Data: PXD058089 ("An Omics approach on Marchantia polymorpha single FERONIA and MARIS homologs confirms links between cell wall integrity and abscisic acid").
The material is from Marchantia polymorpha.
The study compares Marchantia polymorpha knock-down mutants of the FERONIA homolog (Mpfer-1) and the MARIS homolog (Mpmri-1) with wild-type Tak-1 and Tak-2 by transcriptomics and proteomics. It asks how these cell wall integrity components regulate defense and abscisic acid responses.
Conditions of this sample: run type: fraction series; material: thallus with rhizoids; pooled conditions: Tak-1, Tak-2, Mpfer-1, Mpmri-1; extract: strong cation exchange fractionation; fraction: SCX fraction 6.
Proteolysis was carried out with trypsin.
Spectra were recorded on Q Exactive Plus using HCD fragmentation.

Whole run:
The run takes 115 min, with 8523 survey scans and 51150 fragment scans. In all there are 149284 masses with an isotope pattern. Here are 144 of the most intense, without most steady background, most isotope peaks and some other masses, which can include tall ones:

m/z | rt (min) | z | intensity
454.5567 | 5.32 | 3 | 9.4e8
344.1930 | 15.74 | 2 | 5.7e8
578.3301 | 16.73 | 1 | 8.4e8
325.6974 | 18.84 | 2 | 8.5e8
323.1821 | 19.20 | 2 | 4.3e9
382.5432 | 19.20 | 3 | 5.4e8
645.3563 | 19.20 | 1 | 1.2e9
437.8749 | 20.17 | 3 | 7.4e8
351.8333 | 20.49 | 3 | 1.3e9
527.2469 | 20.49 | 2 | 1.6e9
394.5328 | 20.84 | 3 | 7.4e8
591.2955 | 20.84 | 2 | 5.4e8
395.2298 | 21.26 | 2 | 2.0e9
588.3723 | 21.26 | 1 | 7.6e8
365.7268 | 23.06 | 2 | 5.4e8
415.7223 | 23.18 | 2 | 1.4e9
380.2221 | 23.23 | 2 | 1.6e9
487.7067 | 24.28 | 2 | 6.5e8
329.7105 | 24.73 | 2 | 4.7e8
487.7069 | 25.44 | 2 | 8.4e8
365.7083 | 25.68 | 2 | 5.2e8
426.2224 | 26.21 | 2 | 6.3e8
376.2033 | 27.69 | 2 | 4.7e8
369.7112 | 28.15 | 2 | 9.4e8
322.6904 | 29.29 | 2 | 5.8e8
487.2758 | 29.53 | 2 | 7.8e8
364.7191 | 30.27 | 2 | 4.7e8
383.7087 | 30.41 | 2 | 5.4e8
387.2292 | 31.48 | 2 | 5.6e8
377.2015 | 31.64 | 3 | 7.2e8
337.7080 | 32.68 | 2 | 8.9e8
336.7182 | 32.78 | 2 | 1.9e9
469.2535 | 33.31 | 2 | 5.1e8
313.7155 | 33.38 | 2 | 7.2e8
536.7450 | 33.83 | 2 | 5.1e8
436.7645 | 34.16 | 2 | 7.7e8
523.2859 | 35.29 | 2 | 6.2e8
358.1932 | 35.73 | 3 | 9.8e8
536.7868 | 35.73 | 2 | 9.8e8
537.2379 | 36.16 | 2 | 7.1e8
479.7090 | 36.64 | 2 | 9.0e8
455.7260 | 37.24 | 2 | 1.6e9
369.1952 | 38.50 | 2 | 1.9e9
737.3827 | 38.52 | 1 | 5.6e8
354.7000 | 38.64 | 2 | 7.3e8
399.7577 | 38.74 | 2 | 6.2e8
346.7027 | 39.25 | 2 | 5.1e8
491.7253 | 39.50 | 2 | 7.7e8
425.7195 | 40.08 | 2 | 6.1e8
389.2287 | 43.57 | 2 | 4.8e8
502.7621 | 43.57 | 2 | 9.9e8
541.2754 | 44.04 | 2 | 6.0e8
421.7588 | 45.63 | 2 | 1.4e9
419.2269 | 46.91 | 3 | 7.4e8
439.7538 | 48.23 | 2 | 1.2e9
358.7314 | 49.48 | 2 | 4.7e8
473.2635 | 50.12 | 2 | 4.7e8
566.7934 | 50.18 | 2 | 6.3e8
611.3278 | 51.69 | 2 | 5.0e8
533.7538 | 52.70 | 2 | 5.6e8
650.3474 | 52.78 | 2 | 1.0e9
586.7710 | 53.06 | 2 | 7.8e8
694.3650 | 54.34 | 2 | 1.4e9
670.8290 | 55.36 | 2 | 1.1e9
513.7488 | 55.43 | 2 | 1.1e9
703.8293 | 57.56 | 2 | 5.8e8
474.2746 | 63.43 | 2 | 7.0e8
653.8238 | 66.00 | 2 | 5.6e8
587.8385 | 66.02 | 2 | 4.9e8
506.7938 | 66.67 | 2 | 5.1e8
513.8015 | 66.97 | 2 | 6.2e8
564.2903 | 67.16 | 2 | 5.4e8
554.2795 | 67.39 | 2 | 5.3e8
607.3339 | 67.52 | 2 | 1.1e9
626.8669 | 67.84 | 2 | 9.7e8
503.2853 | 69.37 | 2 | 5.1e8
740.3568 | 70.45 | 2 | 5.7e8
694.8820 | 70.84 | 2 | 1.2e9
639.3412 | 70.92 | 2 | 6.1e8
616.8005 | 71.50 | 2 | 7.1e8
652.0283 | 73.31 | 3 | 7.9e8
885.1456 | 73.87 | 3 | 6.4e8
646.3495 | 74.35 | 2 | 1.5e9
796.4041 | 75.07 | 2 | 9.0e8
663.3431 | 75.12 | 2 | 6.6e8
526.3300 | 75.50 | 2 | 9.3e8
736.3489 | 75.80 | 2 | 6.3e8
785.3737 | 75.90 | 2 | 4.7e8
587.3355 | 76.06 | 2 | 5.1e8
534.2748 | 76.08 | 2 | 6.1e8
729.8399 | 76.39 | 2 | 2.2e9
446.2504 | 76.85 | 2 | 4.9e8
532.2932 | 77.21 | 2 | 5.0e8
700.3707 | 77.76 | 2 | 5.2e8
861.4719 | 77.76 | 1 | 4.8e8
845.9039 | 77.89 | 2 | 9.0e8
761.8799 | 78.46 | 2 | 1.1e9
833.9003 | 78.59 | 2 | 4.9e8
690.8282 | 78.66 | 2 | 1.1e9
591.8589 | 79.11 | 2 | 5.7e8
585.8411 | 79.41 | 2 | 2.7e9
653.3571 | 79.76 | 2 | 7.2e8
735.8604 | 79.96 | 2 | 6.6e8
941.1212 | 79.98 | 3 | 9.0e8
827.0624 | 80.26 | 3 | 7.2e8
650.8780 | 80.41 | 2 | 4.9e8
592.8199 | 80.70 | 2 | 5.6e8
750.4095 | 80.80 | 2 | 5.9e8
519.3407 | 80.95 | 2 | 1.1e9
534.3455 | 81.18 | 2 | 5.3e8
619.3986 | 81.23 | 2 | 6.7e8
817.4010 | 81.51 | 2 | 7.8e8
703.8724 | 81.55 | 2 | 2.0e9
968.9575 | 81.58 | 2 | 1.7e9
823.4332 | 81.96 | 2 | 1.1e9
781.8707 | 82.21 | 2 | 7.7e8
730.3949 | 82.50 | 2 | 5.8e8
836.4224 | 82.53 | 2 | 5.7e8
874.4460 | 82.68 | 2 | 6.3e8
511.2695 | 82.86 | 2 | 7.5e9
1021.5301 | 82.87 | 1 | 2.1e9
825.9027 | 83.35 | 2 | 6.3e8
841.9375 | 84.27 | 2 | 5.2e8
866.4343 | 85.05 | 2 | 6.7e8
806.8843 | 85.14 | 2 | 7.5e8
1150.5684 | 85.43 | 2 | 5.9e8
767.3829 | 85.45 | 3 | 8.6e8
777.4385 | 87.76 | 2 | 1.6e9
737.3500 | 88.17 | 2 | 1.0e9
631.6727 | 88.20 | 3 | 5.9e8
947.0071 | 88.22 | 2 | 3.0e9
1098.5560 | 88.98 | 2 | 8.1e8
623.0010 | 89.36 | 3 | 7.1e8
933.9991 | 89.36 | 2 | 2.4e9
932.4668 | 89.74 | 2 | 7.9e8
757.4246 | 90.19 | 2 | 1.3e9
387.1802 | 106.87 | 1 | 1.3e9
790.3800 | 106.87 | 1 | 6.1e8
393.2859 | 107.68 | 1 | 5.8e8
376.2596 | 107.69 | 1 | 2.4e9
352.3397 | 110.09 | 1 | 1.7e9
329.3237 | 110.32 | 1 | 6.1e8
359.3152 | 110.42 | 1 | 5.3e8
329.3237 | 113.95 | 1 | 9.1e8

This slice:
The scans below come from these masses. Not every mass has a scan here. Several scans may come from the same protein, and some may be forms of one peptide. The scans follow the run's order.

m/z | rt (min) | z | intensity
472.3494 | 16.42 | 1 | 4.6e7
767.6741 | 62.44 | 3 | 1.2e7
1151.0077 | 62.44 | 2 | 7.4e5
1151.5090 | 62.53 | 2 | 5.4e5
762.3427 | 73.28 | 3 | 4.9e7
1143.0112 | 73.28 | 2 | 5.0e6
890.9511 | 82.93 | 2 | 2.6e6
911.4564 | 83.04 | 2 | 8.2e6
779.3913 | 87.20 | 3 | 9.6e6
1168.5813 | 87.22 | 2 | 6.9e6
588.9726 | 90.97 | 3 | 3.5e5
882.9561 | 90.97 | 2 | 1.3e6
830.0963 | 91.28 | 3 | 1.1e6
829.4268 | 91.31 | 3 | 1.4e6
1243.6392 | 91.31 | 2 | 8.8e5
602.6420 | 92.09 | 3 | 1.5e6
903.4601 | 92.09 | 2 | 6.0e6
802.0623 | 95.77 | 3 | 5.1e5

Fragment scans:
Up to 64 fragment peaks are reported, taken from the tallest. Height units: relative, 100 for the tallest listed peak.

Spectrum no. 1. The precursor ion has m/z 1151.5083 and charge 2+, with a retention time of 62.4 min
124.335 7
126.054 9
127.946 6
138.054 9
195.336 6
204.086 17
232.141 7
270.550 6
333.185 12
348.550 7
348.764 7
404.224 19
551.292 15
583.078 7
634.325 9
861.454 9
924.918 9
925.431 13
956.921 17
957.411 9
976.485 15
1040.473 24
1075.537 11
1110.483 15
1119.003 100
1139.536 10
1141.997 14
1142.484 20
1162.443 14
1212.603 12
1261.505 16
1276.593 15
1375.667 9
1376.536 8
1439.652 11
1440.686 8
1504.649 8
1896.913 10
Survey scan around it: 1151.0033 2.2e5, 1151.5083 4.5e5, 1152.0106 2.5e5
Possible peptides:
1) ATTDTNEEYHVDQVM(+15.99)FATGR selected as M+1, probability 0.99
Annotation: {"232.14": "y2", "333.19": "y3", "404.22": "y4", "551.29": "y5", "634.33": "y6-CH4SO", "861.45": "y8-CH4SO", "924.92": "y16-CH4SO²⁺", "925.43": "y8", "956.92": "y16²⁺", "1040.47": "y9", "1075.54": "y10-CH4SO", "1119.00": "p-CH4SO²⁺", "1139.54": "y10", "1142.00": "p-H2O²⁺", "1142.48": "p-NH3²⁺", "1162.44": "b10", "1212.60": "y11-CH4SO", "1261.51": "b11", "1276.59": "y11", "1375.67": "y12-CH4SO", "1376.54": "b12", "1439.65": "y12", "1504.65": "b13"}

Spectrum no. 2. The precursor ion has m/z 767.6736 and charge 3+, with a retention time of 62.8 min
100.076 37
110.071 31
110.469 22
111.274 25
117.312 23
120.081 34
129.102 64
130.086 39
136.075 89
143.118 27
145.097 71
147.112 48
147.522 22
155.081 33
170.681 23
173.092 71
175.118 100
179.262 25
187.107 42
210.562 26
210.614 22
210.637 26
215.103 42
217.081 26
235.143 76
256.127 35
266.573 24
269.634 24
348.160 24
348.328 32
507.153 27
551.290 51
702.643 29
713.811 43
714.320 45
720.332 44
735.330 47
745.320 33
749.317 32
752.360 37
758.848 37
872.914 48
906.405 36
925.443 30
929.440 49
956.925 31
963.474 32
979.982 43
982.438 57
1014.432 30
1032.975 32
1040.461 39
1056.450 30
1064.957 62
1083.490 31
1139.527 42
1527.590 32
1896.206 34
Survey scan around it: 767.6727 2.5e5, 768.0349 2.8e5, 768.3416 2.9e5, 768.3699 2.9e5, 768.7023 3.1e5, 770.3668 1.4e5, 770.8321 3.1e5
Possible peptides:
1) ATTDTNEEYHVDQVM(+15.99)FATGR, probability 0.90
Annotation: {"110.07": "imm(H)", "120.08": "imm(F)", "136.08": "imm(Y)", "145.10": "a2", "155.08": "b2-H2O", "173.09": "b2", "175.12": "y1", "256.13": "b3-H2O", "551.29": "y5", "720.33": "y12²⁺", "906.41": "y15²⁺", "925.44": "y8", "956.93": "y16²⁺", "982.44": "y17-CH4SO²⁺", "1014.43": "y17²⁺", "1040.46": "y9", "1056.45": "y18-NH3²⁺", "1064.96": "y18²⁺", "1139.53": "y10"}

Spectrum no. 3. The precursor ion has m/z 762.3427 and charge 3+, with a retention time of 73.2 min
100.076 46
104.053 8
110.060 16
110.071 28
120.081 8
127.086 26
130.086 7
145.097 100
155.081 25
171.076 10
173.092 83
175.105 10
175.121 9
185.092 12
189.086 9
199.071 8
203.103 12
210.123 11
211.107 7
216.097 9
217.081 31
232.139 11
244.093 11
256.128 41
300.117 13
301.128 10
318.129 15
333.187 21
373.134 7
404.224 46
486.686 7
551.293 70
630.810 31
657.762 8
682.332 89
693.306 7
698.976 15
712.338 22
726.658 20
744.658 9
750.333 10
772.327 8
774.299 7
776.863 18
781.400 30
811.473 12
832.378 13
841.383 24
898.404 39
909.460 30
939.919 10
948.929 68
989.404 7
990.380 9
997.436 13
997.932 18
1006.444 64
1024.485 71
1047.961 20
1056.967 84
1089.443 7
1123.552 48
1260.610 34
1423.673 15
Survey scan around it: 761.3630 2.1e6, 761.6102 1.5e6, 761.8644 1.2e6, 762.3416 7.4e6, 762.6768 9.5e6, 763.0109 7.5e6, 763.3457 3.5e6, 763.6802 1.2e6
Against scan 2, the neutral mass is about 15.99 Da lighter. The peaks in common include scan 2's b2, y1 and y5. Shifted by that mass, divided by the ion's charge: scan 2's y8 to 909.46, y9 to 1024.49, y10 to 1123.55, y12²⁺ to 712.34, y15²⁺ to 898.40.
Possible peptides:
1) ATTDTNEEYHVDQVMFATGR, probability 0.99
Annotation: {"104.05": "imm(M)", "110.07": "imm(H)", "120.08": "imm(F)", "145.10": "a2", "155.08": "b2-H2O", "173.09": "b2", "175.11": "internal-TT-CO", "175.12": "y1", "185.09": "internal-TT-H2O", "189.09": "internal-TD-CO", "199.07": "internal-TD-H2O", "203.10": "internal-TT", "216.10": "internal-TN", "217.08": "internal-TD", "232.14": "y2", "244.09": "internal-NE", "256.13": "b3-H2O", "300.12": "internal-TTD-H2O", "301.13": "internal-YH", "318.13": "internal-TTD", "333.19": "y3", "373.13": "internal-NEE", "404.22": "y4", "551.29": "y5", "630.81": "y11²⁺", "682.33": "y6", "712.34": "y12²⁺", "776.86": "y13²⁺", "781.40": "y7", "832.38": "y14-H2O²⁺", "841.38": "y14²⁺", "898.40": "y15²⁺", "909.46": "y8", "939.92": "y16-H2O²⁺", "948.93": "y16²⁺", "997.44": "y17-H2O²⁺", "997.93": "y17-NH3²⁺", "1006.44": "y17²⁺", "1024.49": "y9", "1047.96": "y18-H2O²⁺", "1056.97": "y18²⁺", "1123.55": "y10", "1260.61": "y11", "1423.67": "y12"}

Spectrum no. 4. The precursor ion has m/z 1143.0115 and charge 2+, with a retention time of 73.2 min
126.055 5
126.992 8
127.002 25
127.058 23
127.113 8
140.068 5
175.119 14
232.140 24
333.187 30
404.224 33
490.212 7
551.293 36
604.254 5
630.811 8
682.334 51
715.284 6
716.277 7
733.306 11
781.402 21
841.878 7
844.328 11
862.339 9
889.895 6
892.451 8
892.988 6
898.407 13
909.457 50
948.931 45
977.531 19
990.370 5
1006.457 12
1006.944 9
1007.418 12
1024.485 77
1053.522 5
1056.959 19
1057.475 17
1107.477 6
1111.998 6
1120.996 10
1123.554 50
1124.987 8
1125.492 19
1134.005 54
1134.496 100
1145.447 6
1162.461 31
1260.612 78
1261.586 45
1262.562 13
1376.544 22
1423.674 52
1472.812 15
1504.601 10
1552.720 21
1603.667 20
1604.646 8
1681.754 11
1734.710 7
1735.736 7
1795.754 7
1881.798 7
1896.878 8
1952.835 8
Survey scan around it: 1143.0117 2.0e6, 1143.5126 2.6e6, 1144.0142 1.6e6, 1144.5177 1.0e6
Same neutral mass as scan 3, in a different charge state and at about the same time. Recurring here: that scan's y10, y11, y11²⁺, y12, y15²⁺, y16²⁺, y17²⁺ and y18²⁺.
Possible peptides:
1) ATTDTNEEYHVDQVMFATGR, probability 0.99
Annotation: {"175.12": "y1", "232.14": "y2", "333.19": "y3", "404.22": "y4", "490.21": "b5", "551.29": "y5", "604.25": "b6", "630.81": "y11²⁺", "682.33": "y6", "715.28": "b7-H2O", "716.28": "b7-NH3", "733.31": "b7", "781.40": "y7", "844.33": "b8-H2O", "862.34": "b8", "889.90": "y15-NH3²⁺", "898.41": "y15²⁺", "909.46": "y8", "948.93": "y16²⁺", "1006.46": "y17²⁺", "1024.49": "y9", "1056.96": "y18²⁺", "1107.48": "y19²⁺", "1123.55": "y10", "1134.01": "p-H2O²⁺", "1134.50": "p-NH3²⁺", "1145.45": "b10-NH3", "1162.46": "b10", "1260.61": "y11", "1376.54": "b12", "1423.67": "y12", "1504.60": "b13", "1552.72": "y13", "1603.67": "b14", "1681.75": "y14", "1734.71": "b15", "1881.80": "b16", "1896.88": "y16", "1952.84": "b17"}

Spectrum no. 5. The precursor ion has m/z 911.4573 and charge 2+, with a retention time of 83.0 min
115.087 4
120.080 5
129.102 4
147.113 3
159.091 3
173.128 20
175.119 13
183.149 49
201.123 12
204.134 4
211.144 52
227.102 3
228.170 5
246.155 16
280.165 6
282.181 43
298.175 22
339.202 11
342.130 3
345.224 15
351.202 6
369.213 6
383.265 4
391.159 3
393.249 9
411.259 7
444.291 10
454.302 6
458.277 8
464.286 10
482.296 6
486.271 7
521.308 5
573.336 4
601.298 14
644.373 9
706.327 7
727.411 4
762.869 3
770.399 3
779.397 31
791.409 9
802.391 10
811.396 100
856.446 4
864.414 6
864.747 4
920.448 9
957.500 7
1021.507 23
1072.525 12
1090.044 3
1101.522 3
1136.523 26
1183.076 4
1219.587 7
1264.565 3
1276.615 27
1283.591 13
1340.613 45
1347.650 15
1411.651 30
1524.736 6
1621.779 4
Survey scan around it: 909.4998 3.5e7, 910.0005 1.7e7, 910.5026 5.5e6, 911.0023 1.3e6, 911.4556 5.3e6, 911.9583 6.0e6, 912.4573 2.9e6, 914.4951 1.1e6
Possible peptides:
1) SLPLAGFDTEM(+15.99)AEVVAR, probability 0.99
Annotation: {"120.08": "imm(F)", "173.13": "a2", "175.12": "y1", "183.15": "internal-LP-CO", "201.12": "b2", "211.14": "internal-LP", "246.16": "y2", "280.17": "b3-H2O", "282.18": "internal-PLA", "298.18": "b3", "339.20": "internal-PLAG", "345.22": "y3", "383.27": "a4", "391.16": "internal-AGFD", "393.25": "b4-H2O", "411.26": "b4", "444.29": "y4", "454.30": "a5", "464.29": "b5-H2O", "482.30": "b5", "486.27": "internal-PLAGF", "521.31": "b6-H2O", "573.34": "y5", "601.30": "internal-PLAGFD", "644.37": "y6", "706.33": "y13²⁺", "727.41": "y7-CH4SO", "762.87": "y14²⁺", "779.40": "y15-CH4SO²⁺", "791.41": "y7", "802.39": "y15-H2O²⁺", "811.40": "y15²⁺", "856.45": "y8-CH4SO", "920.45": "y8", "957.50": "y9-CH4SO", "1072.53": "y10-CH4SO", "1136.52": "y10", "1219.59": "y11-CH4SO", "1276.62": "y12-CH4SO", "1283.59": "y11", "1340.61": "y12", "1347.65": "y13-CH4SO", "1411.65": "y13", "1524.74": "y14", "1621.78": "y15"}

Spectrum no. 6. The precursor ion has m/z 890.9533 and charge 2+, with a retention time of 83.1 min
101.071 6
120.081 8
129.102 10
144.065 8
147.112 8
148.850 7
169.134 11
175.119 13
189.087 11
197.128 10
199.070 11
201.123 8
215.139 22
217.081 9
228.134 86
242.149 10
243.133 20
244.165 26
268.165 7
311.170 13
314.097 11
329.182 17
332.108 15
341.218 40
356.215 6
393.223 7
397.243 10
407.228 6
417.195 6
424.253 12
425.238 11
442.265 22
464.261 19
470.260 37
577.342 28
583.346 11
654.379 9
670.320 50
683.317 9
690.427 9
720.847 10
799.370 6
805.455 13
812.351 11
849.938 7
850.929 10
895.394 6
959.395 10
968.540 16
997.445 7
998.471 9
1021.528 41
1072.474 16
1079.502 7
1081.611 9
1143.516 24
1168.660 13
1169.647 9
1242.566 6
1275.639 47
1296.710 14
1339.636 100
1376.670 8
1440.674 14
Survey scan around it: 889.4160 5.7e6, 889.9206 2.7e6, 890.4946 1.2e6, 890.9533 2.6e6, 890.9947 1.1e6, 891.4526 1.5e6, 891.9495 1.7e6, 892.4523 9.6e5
Possible peptides:
1) INLTPVALM(+15.99)EGTC(+57.02)FAK, probability 0.99
Annotation: {"120.08": "imm(F)", "129.10": "y1-H2O", "147.11": "y1", "169.13": "internal-PV-CO", "197.13": "internal-PV", "201.12": "y2-NH3", "215.14": "internal-LT", "228.13": "b2", "268.17": "internal-PVA", "311.17": "internal-NLT-H2O", "329.18": "internal-NLT", "341.22": "b3", "424.25": "b4-H2O", "425.24": "b4-NH3", "442.27": "b4", "670.32": "y12²⁺", "683.32": "y6", "720.85": "y13²⁺", "895.39": "y8-CH4SO", "959.40": "y8", "1072.47": "y9", "1143.52": "y10", "1275.64": "y12-CH4SO", "1339.64": "y12", "1440.67": "y13"}

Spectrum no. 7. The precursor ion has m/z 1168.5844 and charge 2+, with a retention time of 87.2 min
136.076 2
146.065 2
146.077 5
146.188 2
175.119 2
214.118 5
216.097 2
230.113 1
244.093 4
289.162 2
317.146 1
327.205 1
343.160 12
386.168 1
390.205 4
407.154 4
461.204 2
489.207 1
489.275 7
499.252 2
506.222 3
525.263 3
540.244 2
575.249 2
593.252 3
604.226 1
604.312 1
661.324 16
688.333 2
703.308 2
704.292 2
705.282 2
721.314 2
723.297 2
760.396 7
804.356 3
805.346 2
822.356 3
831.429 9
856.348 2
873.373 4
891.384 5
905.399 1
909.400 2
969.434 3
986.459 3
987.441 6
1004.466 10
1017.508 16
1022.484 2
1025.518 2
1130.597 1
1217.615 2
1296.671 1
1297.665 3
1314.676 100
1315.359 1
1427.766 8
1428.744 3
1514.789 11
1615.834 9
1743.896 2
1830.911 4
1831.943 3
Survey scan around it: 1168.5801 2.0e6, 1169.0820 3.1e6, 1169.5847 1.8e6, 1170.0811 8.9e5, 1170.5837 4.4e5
Possible peptides:
1) VNEYSQTSIPSIWAVGDVTNR, probability 0.99
Annotation: {"136.08": "imm(Y)", "175.12": "y1", "214.12": "b2", "216.10": "internal-SQ", "230.11": "internal-QT", "244.09": "internal-NE", "289.16": "y2", "317.15": "internal-SQT", "343.16": "b3", "390.21": "y3", "407.15": "internal-NEY", "489.21": "b4-NH3", "489.28": "y4", "506.22": "b4", "575.25": "b5-H2O", "593.25": "b5", "604.31": "y5", "661.32": "y6", "703.31": "b6-H2O", "704.29": "b6-NH3", "721.31": "b6", "760.40": "y7", "804.36": "b7-H2O", "805.35": "b7-NH3", "822.36": "b7", "831.43": "y8", "891.38": "b8-H2O", "909.40": "b8", "1004.47": "b9-H2O", "1017.51": "y9", "1022.48": "b9", "1130.60": "y10", "1217.62": "y11", "1296.67": "y12-H2O", "1297.67": "y12-NH3", "1314.68": "y12", "1427.77": "y13", "1514.79": "y14", "1615.83": "y15", "1743.90": "y16", "1830.91": "y17"}

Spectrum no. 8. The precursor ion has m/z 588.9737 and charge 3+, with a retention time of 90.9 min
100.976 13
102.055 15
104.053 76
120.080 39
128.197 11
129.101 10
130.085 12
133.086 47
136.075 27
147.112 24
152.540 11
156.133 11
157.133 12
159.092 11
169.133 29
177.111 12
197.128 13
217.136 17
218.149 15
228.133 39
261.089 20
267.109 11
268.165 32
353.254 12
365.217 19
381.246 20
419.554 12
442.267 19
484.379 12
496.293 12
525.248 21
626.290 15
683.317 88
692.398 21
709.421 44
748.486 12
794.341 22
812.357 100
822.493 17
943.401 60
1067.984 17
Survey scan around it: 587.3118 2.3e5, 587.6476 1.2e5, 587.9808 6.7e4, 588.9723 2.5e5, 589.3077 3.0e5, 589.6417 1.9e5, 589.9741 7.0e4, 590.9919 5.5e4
Against scan 6, this peptide measures about 15.99 Da lighter. The peaks in common include scan 6's b2, b4, y1 and y6. Shifted by that mass: scan 6's y8 to 943.40.
Possible peptides:
1) INLTPVALMEGTC(+57.02)FAK, probability 0.99
Annotation: {"102.06": "imm(E)", "104.05": "imm(M)", "120.08": "imm(F)", "129.10": "y1-H2O", "130.09": "y1-NH3", "147.11": "y1", "169.13": "internal-PV-CO", "197.13": "internal-PV", "218.15": "y2", "228.13": "b2", "261.09": "internal-ME", "268.17": "internal-PVA", "365.22": "y3", "381.25": "internal-PVAL", "442.27": "b4", "525.25": "y4", "626.29": "y5", "683.32": "y6", "692.40": "b7-NH3", "709.42": "b7", "794.34": "y7-H2O", "812.36": "y7", "822.49": "b8", "943.40": "y8"}

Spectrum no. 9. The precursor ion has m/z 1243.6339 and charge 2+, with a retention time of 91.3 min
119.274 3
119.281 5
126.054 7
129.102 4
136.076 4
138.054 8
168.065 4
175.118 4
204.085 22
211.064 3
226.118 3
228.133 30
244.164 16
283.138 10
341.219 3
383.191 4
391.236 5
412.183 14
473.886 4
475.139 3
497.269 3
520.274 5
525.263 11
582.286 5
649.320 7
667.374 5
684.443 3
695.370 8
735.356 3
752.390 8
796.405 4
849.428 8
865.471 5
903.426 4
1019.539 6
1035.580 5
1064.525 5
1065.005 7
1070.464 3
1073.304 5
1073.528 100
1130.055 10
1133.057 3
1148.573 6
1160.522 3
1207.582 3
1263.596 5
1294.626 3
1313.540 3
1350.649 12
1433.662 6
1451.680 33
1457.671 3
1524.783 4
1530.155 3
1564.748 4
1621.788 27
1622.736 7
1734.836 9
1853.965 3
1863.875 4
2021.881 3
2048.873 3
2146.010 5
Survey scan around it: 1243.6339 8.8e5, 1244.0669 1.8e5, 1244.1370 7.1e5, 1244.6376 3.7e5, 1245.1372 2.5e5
Possible peptides:
1) LNIPGQELGITSDEGLSLEEFPK, probability 0.99
Annotation: {"129.10": "y1-H2O", "228.13": "b2", "244.16": "y2", "283.14": "internal-PGQ", "341.22": "b3", "391.24": "y3", "412.18": "internal-PGQE", "520.27": "y4", "525.26": "internal-PGQEL", "582.29": "internal-PGQELG", "649.32": "y5", "735.36": "b7-NH3", "752.39": "b7", "849.43": "y7", "865.47": "b8", "1019.54": "y9", "1035.58": "b10", "1064.53": "y20-H2O²⁺", "1065.01": "y20-NH3²⁺", "1073.53": "y20²⁺", "1130.06": "y21²⁺", "1148.57": "y10", "1263.60": "y11", "1350.65": "y12", "1433.66": "y13-H2O", "1451.68": "y13", "1564.75": "y14", "1621.79": "y15"}

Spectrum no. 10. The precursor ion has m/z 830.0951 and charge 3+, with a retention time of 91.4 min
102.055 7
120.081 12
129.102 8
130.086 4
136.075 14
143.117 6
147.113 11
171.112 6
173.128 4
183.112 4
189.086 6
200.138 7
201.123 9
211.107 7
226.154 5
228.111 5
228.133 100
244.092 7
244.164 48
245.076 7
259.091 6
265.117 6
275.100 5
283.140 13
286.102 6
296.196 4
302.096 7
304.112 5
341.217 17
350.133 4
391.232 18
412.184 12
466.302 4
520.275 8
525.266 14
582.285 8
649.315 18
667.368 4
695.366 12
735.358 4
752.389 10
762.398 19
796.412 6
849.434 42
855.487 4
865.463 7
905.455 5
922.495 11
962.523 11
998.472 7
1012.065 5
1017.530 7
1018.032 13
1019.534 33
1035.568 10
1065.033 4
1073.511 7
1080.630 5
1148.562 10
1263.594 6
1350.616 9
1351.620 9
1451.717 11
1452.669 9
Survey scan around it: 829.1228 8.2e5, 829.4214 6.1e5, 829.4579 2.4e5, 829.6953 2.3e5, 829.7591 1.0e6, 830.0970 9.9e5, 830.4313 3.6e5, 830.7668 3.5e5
Possible peptides:
1) LNIPGQELGITSDEGLSLEEFPK selected as M+2, probability 0.99
Annotation: {"102.06": "imm(E)", "120.08": "imm(F)", "129.10": "y1-H2O", "130.09": "y1-NH3", "143.12": "internal-LG-CO", "147.11": "y1", "171.11": "internal-LG", "173.13": "internal-LS-CO", "183.11": "internal-LS-H2O", "189.09": "internal-TS", "200.14": "a2", "201.12": "internal-LS", "211.11": "b2-NH3", "226.15": "y2-H2O", "228.13": "b2", "244.16": "y2", "245.08": "internal-DE", "259.09": "internal-EE", "283.14": "internal-PGQ", "286.10": "internal-TSD-H2O", "302.10": "internal-DEG", "304.11": "internal-TSD", "341.22": "b3", "391.23": "y3", "412.18": "internal-PGQE", "520.28": "y4", "525.27": "internal-PGQEL", "582.29": "internal-PGQELG", "649.32": "y5", "735.36": "b7-NH3", "752.39": "b7", "762.40": "y6", "849.43": "y7", "865.46": "b8", "905.46": "b9-NH3", "922.50": "b9", "962.52": "y8", "1019.53": "y9", "1035.57": "b10", "1073.51": "y20²⁺", "1148.56": "y10", "1263.59": "y11", "1350.62": "y12", "1351.62": "y12 iso1"}

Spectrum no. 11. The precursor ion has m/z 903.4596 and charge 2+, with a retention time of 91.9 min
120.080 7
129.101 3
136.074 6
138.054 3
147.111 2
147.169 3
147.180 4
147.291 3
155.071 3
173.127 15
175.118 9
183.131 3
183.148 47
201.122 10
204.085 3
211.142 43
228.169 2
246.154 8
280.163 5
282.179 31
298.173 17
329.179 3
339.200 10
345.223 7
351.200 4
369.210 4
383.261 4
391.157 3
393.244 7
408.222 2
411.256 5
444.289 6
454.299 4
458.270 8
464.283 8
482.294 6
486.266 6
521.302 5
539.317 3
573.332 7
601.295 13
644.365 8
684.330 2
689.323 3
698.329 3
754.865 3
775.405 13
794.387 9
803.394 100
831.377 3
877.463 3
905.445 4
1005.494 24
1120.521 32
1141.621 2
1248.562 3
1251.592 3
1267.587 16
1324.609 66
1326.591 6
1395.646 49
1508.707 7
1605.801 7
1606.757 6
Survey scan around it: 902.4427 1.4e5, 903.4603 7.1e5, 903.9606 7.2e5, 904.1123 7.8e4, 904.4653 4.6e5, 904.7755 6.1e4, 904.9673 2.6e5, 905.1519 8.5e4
Compared with scan 5, this peptide measures about 16.00 Da lighter. Shared peaks include scan 5's b4, b5, y1, y2, y3, y4, y5 and y6. Moved by the same mass: scan 5's y7 to 775.41, y10 to 1120.52, y11 to 1267.59, y12 to 1324.61, y13 to 1395.65.
Possible peptides:
1) SLPLAGFDTEMAEVVAR, probability 0.99
Annotation: {"120.08": "imm(F)", "173.13": "a2", "175.12": "y1", "183.15": "internal-LP-CO", "201.12": "b2", "211.14": "internal-LP", "246.15": "y2", "280.16": "b3-H2O", "282.18": "internal-PLA", "298.17": "b3", "339.20": "internal-PLAG", "345.22": "y3", "383.26": "a4", "391.16": "internal-AGFD", "393.24": "b4-H2O", "411.26": "b4", "444.29": "y4", "454.30": "a5", "464.28": "b5-H2O", "482.29": "b5", "486.27": "internal-PLAGF", "521.30": "b6-H2O", "539.32": "b6", "573.33": "y5", "601.30": "internal-PLAGFD", "644.37": "y6", "689.32": "y13-H2O²⁺", "698.33": "y13²⁺", "754.87": "y14²⁺", "775.41": "y7", "794.39": "y15-H2O²⁺", "803.39": "y15²⁺", "1005.49": "y9", "1120.52": "y10", "1267.59": "y11", "1324.61": "y12", "1395.65": "y13"}

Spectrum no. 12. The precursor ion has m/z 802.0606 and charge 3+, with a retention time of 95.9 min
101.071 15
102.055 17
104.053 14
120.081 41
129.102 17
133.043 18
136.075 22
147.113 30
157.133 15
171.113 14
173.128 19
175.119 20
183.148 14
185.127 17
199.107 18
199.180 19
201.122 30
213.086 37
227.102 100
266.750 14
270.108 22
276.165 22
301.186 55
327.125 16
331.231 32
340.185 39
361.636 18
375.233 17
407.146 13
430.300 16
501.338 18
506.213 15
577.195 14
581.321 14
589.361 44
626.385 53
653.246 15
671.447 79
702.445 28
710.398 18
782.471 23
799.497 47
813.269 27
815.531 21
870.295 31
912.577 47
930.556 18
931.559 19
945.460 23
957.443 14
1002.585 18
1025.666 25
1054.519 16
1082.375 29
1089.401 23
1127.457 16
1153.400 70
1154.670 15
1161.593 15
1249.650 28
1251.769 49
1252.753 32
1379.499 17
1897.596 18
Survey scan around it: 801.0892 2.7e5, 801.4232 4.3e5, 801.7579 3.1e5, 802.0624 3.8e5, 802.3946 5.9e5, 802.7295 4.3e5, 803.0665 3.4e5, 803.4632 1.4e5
Possible peptides:
1) VMGAM(+15.99)M(+15.99)C(+57.02)GPDAPEIIQGLAVALK, probability 0.65
2) VM(+15.99)GAMM(+15.99)C(+57.02)GPDAPEIIQGLAVALK, probability 0.30
The peaks do not settle the modification site.
Annotation for the first candidate: {"101.07": "imm(Q)", "102.06": "imm(E)", "104.05": "imm(M)", "129.10": "y1-H2O", "133.04": "imm(C(cam))", "147.11": "y1", "270.11": "internal-GPD", "331.23": "y3", "340.19": "internal-PEI", "430.30": "y4", "501.34": "y5", "506.21": "b5", "626.39": "y12²⁺", "653.25": "b6", "671.45": "y7", "782.47": "y8-NH3", "799.50": "y8", "813.27": "b7", "870.30": "b8", "912.58": "y9", "1025.67": "y10", "1082.38": "b10", "1153.40": "b11", "1251.77": "y12", "1379.50": "b13"}

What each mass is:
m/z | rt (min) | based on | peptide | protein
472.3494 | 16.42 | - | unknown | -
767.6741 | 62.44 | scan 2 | ATTDTNEEYHVDQVM(+15.99)FATGR | Glutathione reductase (A0AAF6AU61)
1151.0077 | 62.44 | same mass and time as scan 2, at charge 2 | ATTDTNEEYHVDQVM(+15.99)FATGR | Glutathione reductase (A0AAF6AU61)
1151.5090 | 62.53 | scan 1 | ATTDTNEEYHVDQVM(+15.99)FATGR selected as M+1 | Glutathione reductase (A0AAF6AU61)
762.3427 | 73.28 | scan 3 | ATTDTNEEYHVDQVMFATGR | Glutathione reductase (A0AAF6AU61)
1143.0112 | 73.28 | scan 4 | ATTDTNEEYHVDQVMFATGR | Glutathione reductase (A0AAF6AU61)
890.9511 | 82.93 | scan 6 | INLTPVALM(+15.99)EGTC(+57.02)FAK | Glutathione reductase (A0AAF6AU61)
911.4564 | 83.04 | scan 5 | SLPLAGFDTEM(+15.99)AEVVAR | Glutathione reductase (A0AAF6AU61)
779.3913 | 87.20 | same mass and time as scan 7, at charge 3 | VNEYSQTSIPSIWAVGDVTNR | Glutathione reductase (A0AAF6AU61)
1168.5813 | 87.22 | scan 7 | VNEYSQTSIPSIWAVGDVTNR | Glutathione reductase (A0AAF6AU61)
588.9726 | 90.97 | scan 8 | INLTPVALMEGTC(+57.02)FAK | Glutathione reductase (A0AAF6AU61)
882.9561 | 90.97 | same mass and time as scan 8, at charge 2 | INLTPVALMEGTC(+57.02)FAK | Glutathione reductase (A0AAF6AU61)
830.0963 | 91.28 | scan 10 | LNIPGQELGITSDEGLSLEEFPK selected as M+2 | Glutathione reductase (A0AAF6AU61)
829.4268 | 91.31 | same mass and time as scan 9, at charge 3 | LNIPGQELGITSDEGLSLEEFPK | Glutathione reductase (A0AAF6AU61)
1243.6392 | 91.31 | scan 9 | LNIPGQELGITSDEGLSLEEFPK | Glutathione reductase (A0AAF6AU61)
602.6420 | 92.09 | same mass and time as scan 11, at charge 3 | SLPLAGFDTEMAEVVAR | Glutathione reductase (A0AAF6AU61)
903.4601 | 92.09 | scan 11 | SLPLAGFDTEMAEVVAR | Glutathione reductase (A0AAF6AU61)
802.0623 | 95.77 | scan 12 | VMGAM(+15.99)M(+15.99)C(+57.02)GPDAPEIIQGLAVALK (site uncertain) | Glutathione reductase (A0AAF6AU61)

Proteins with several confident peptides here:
- Scans 1, 2, 3, 4, 5, 6, 7, 8, 9, 10, 11 and 12: 6 peptides of Glutathione reductase (Mp_1g25390, A0AAF6AU61). These scans cover residues 174-196, 228-244, 271-290, 314-350 and 430-452 of its 509 residues.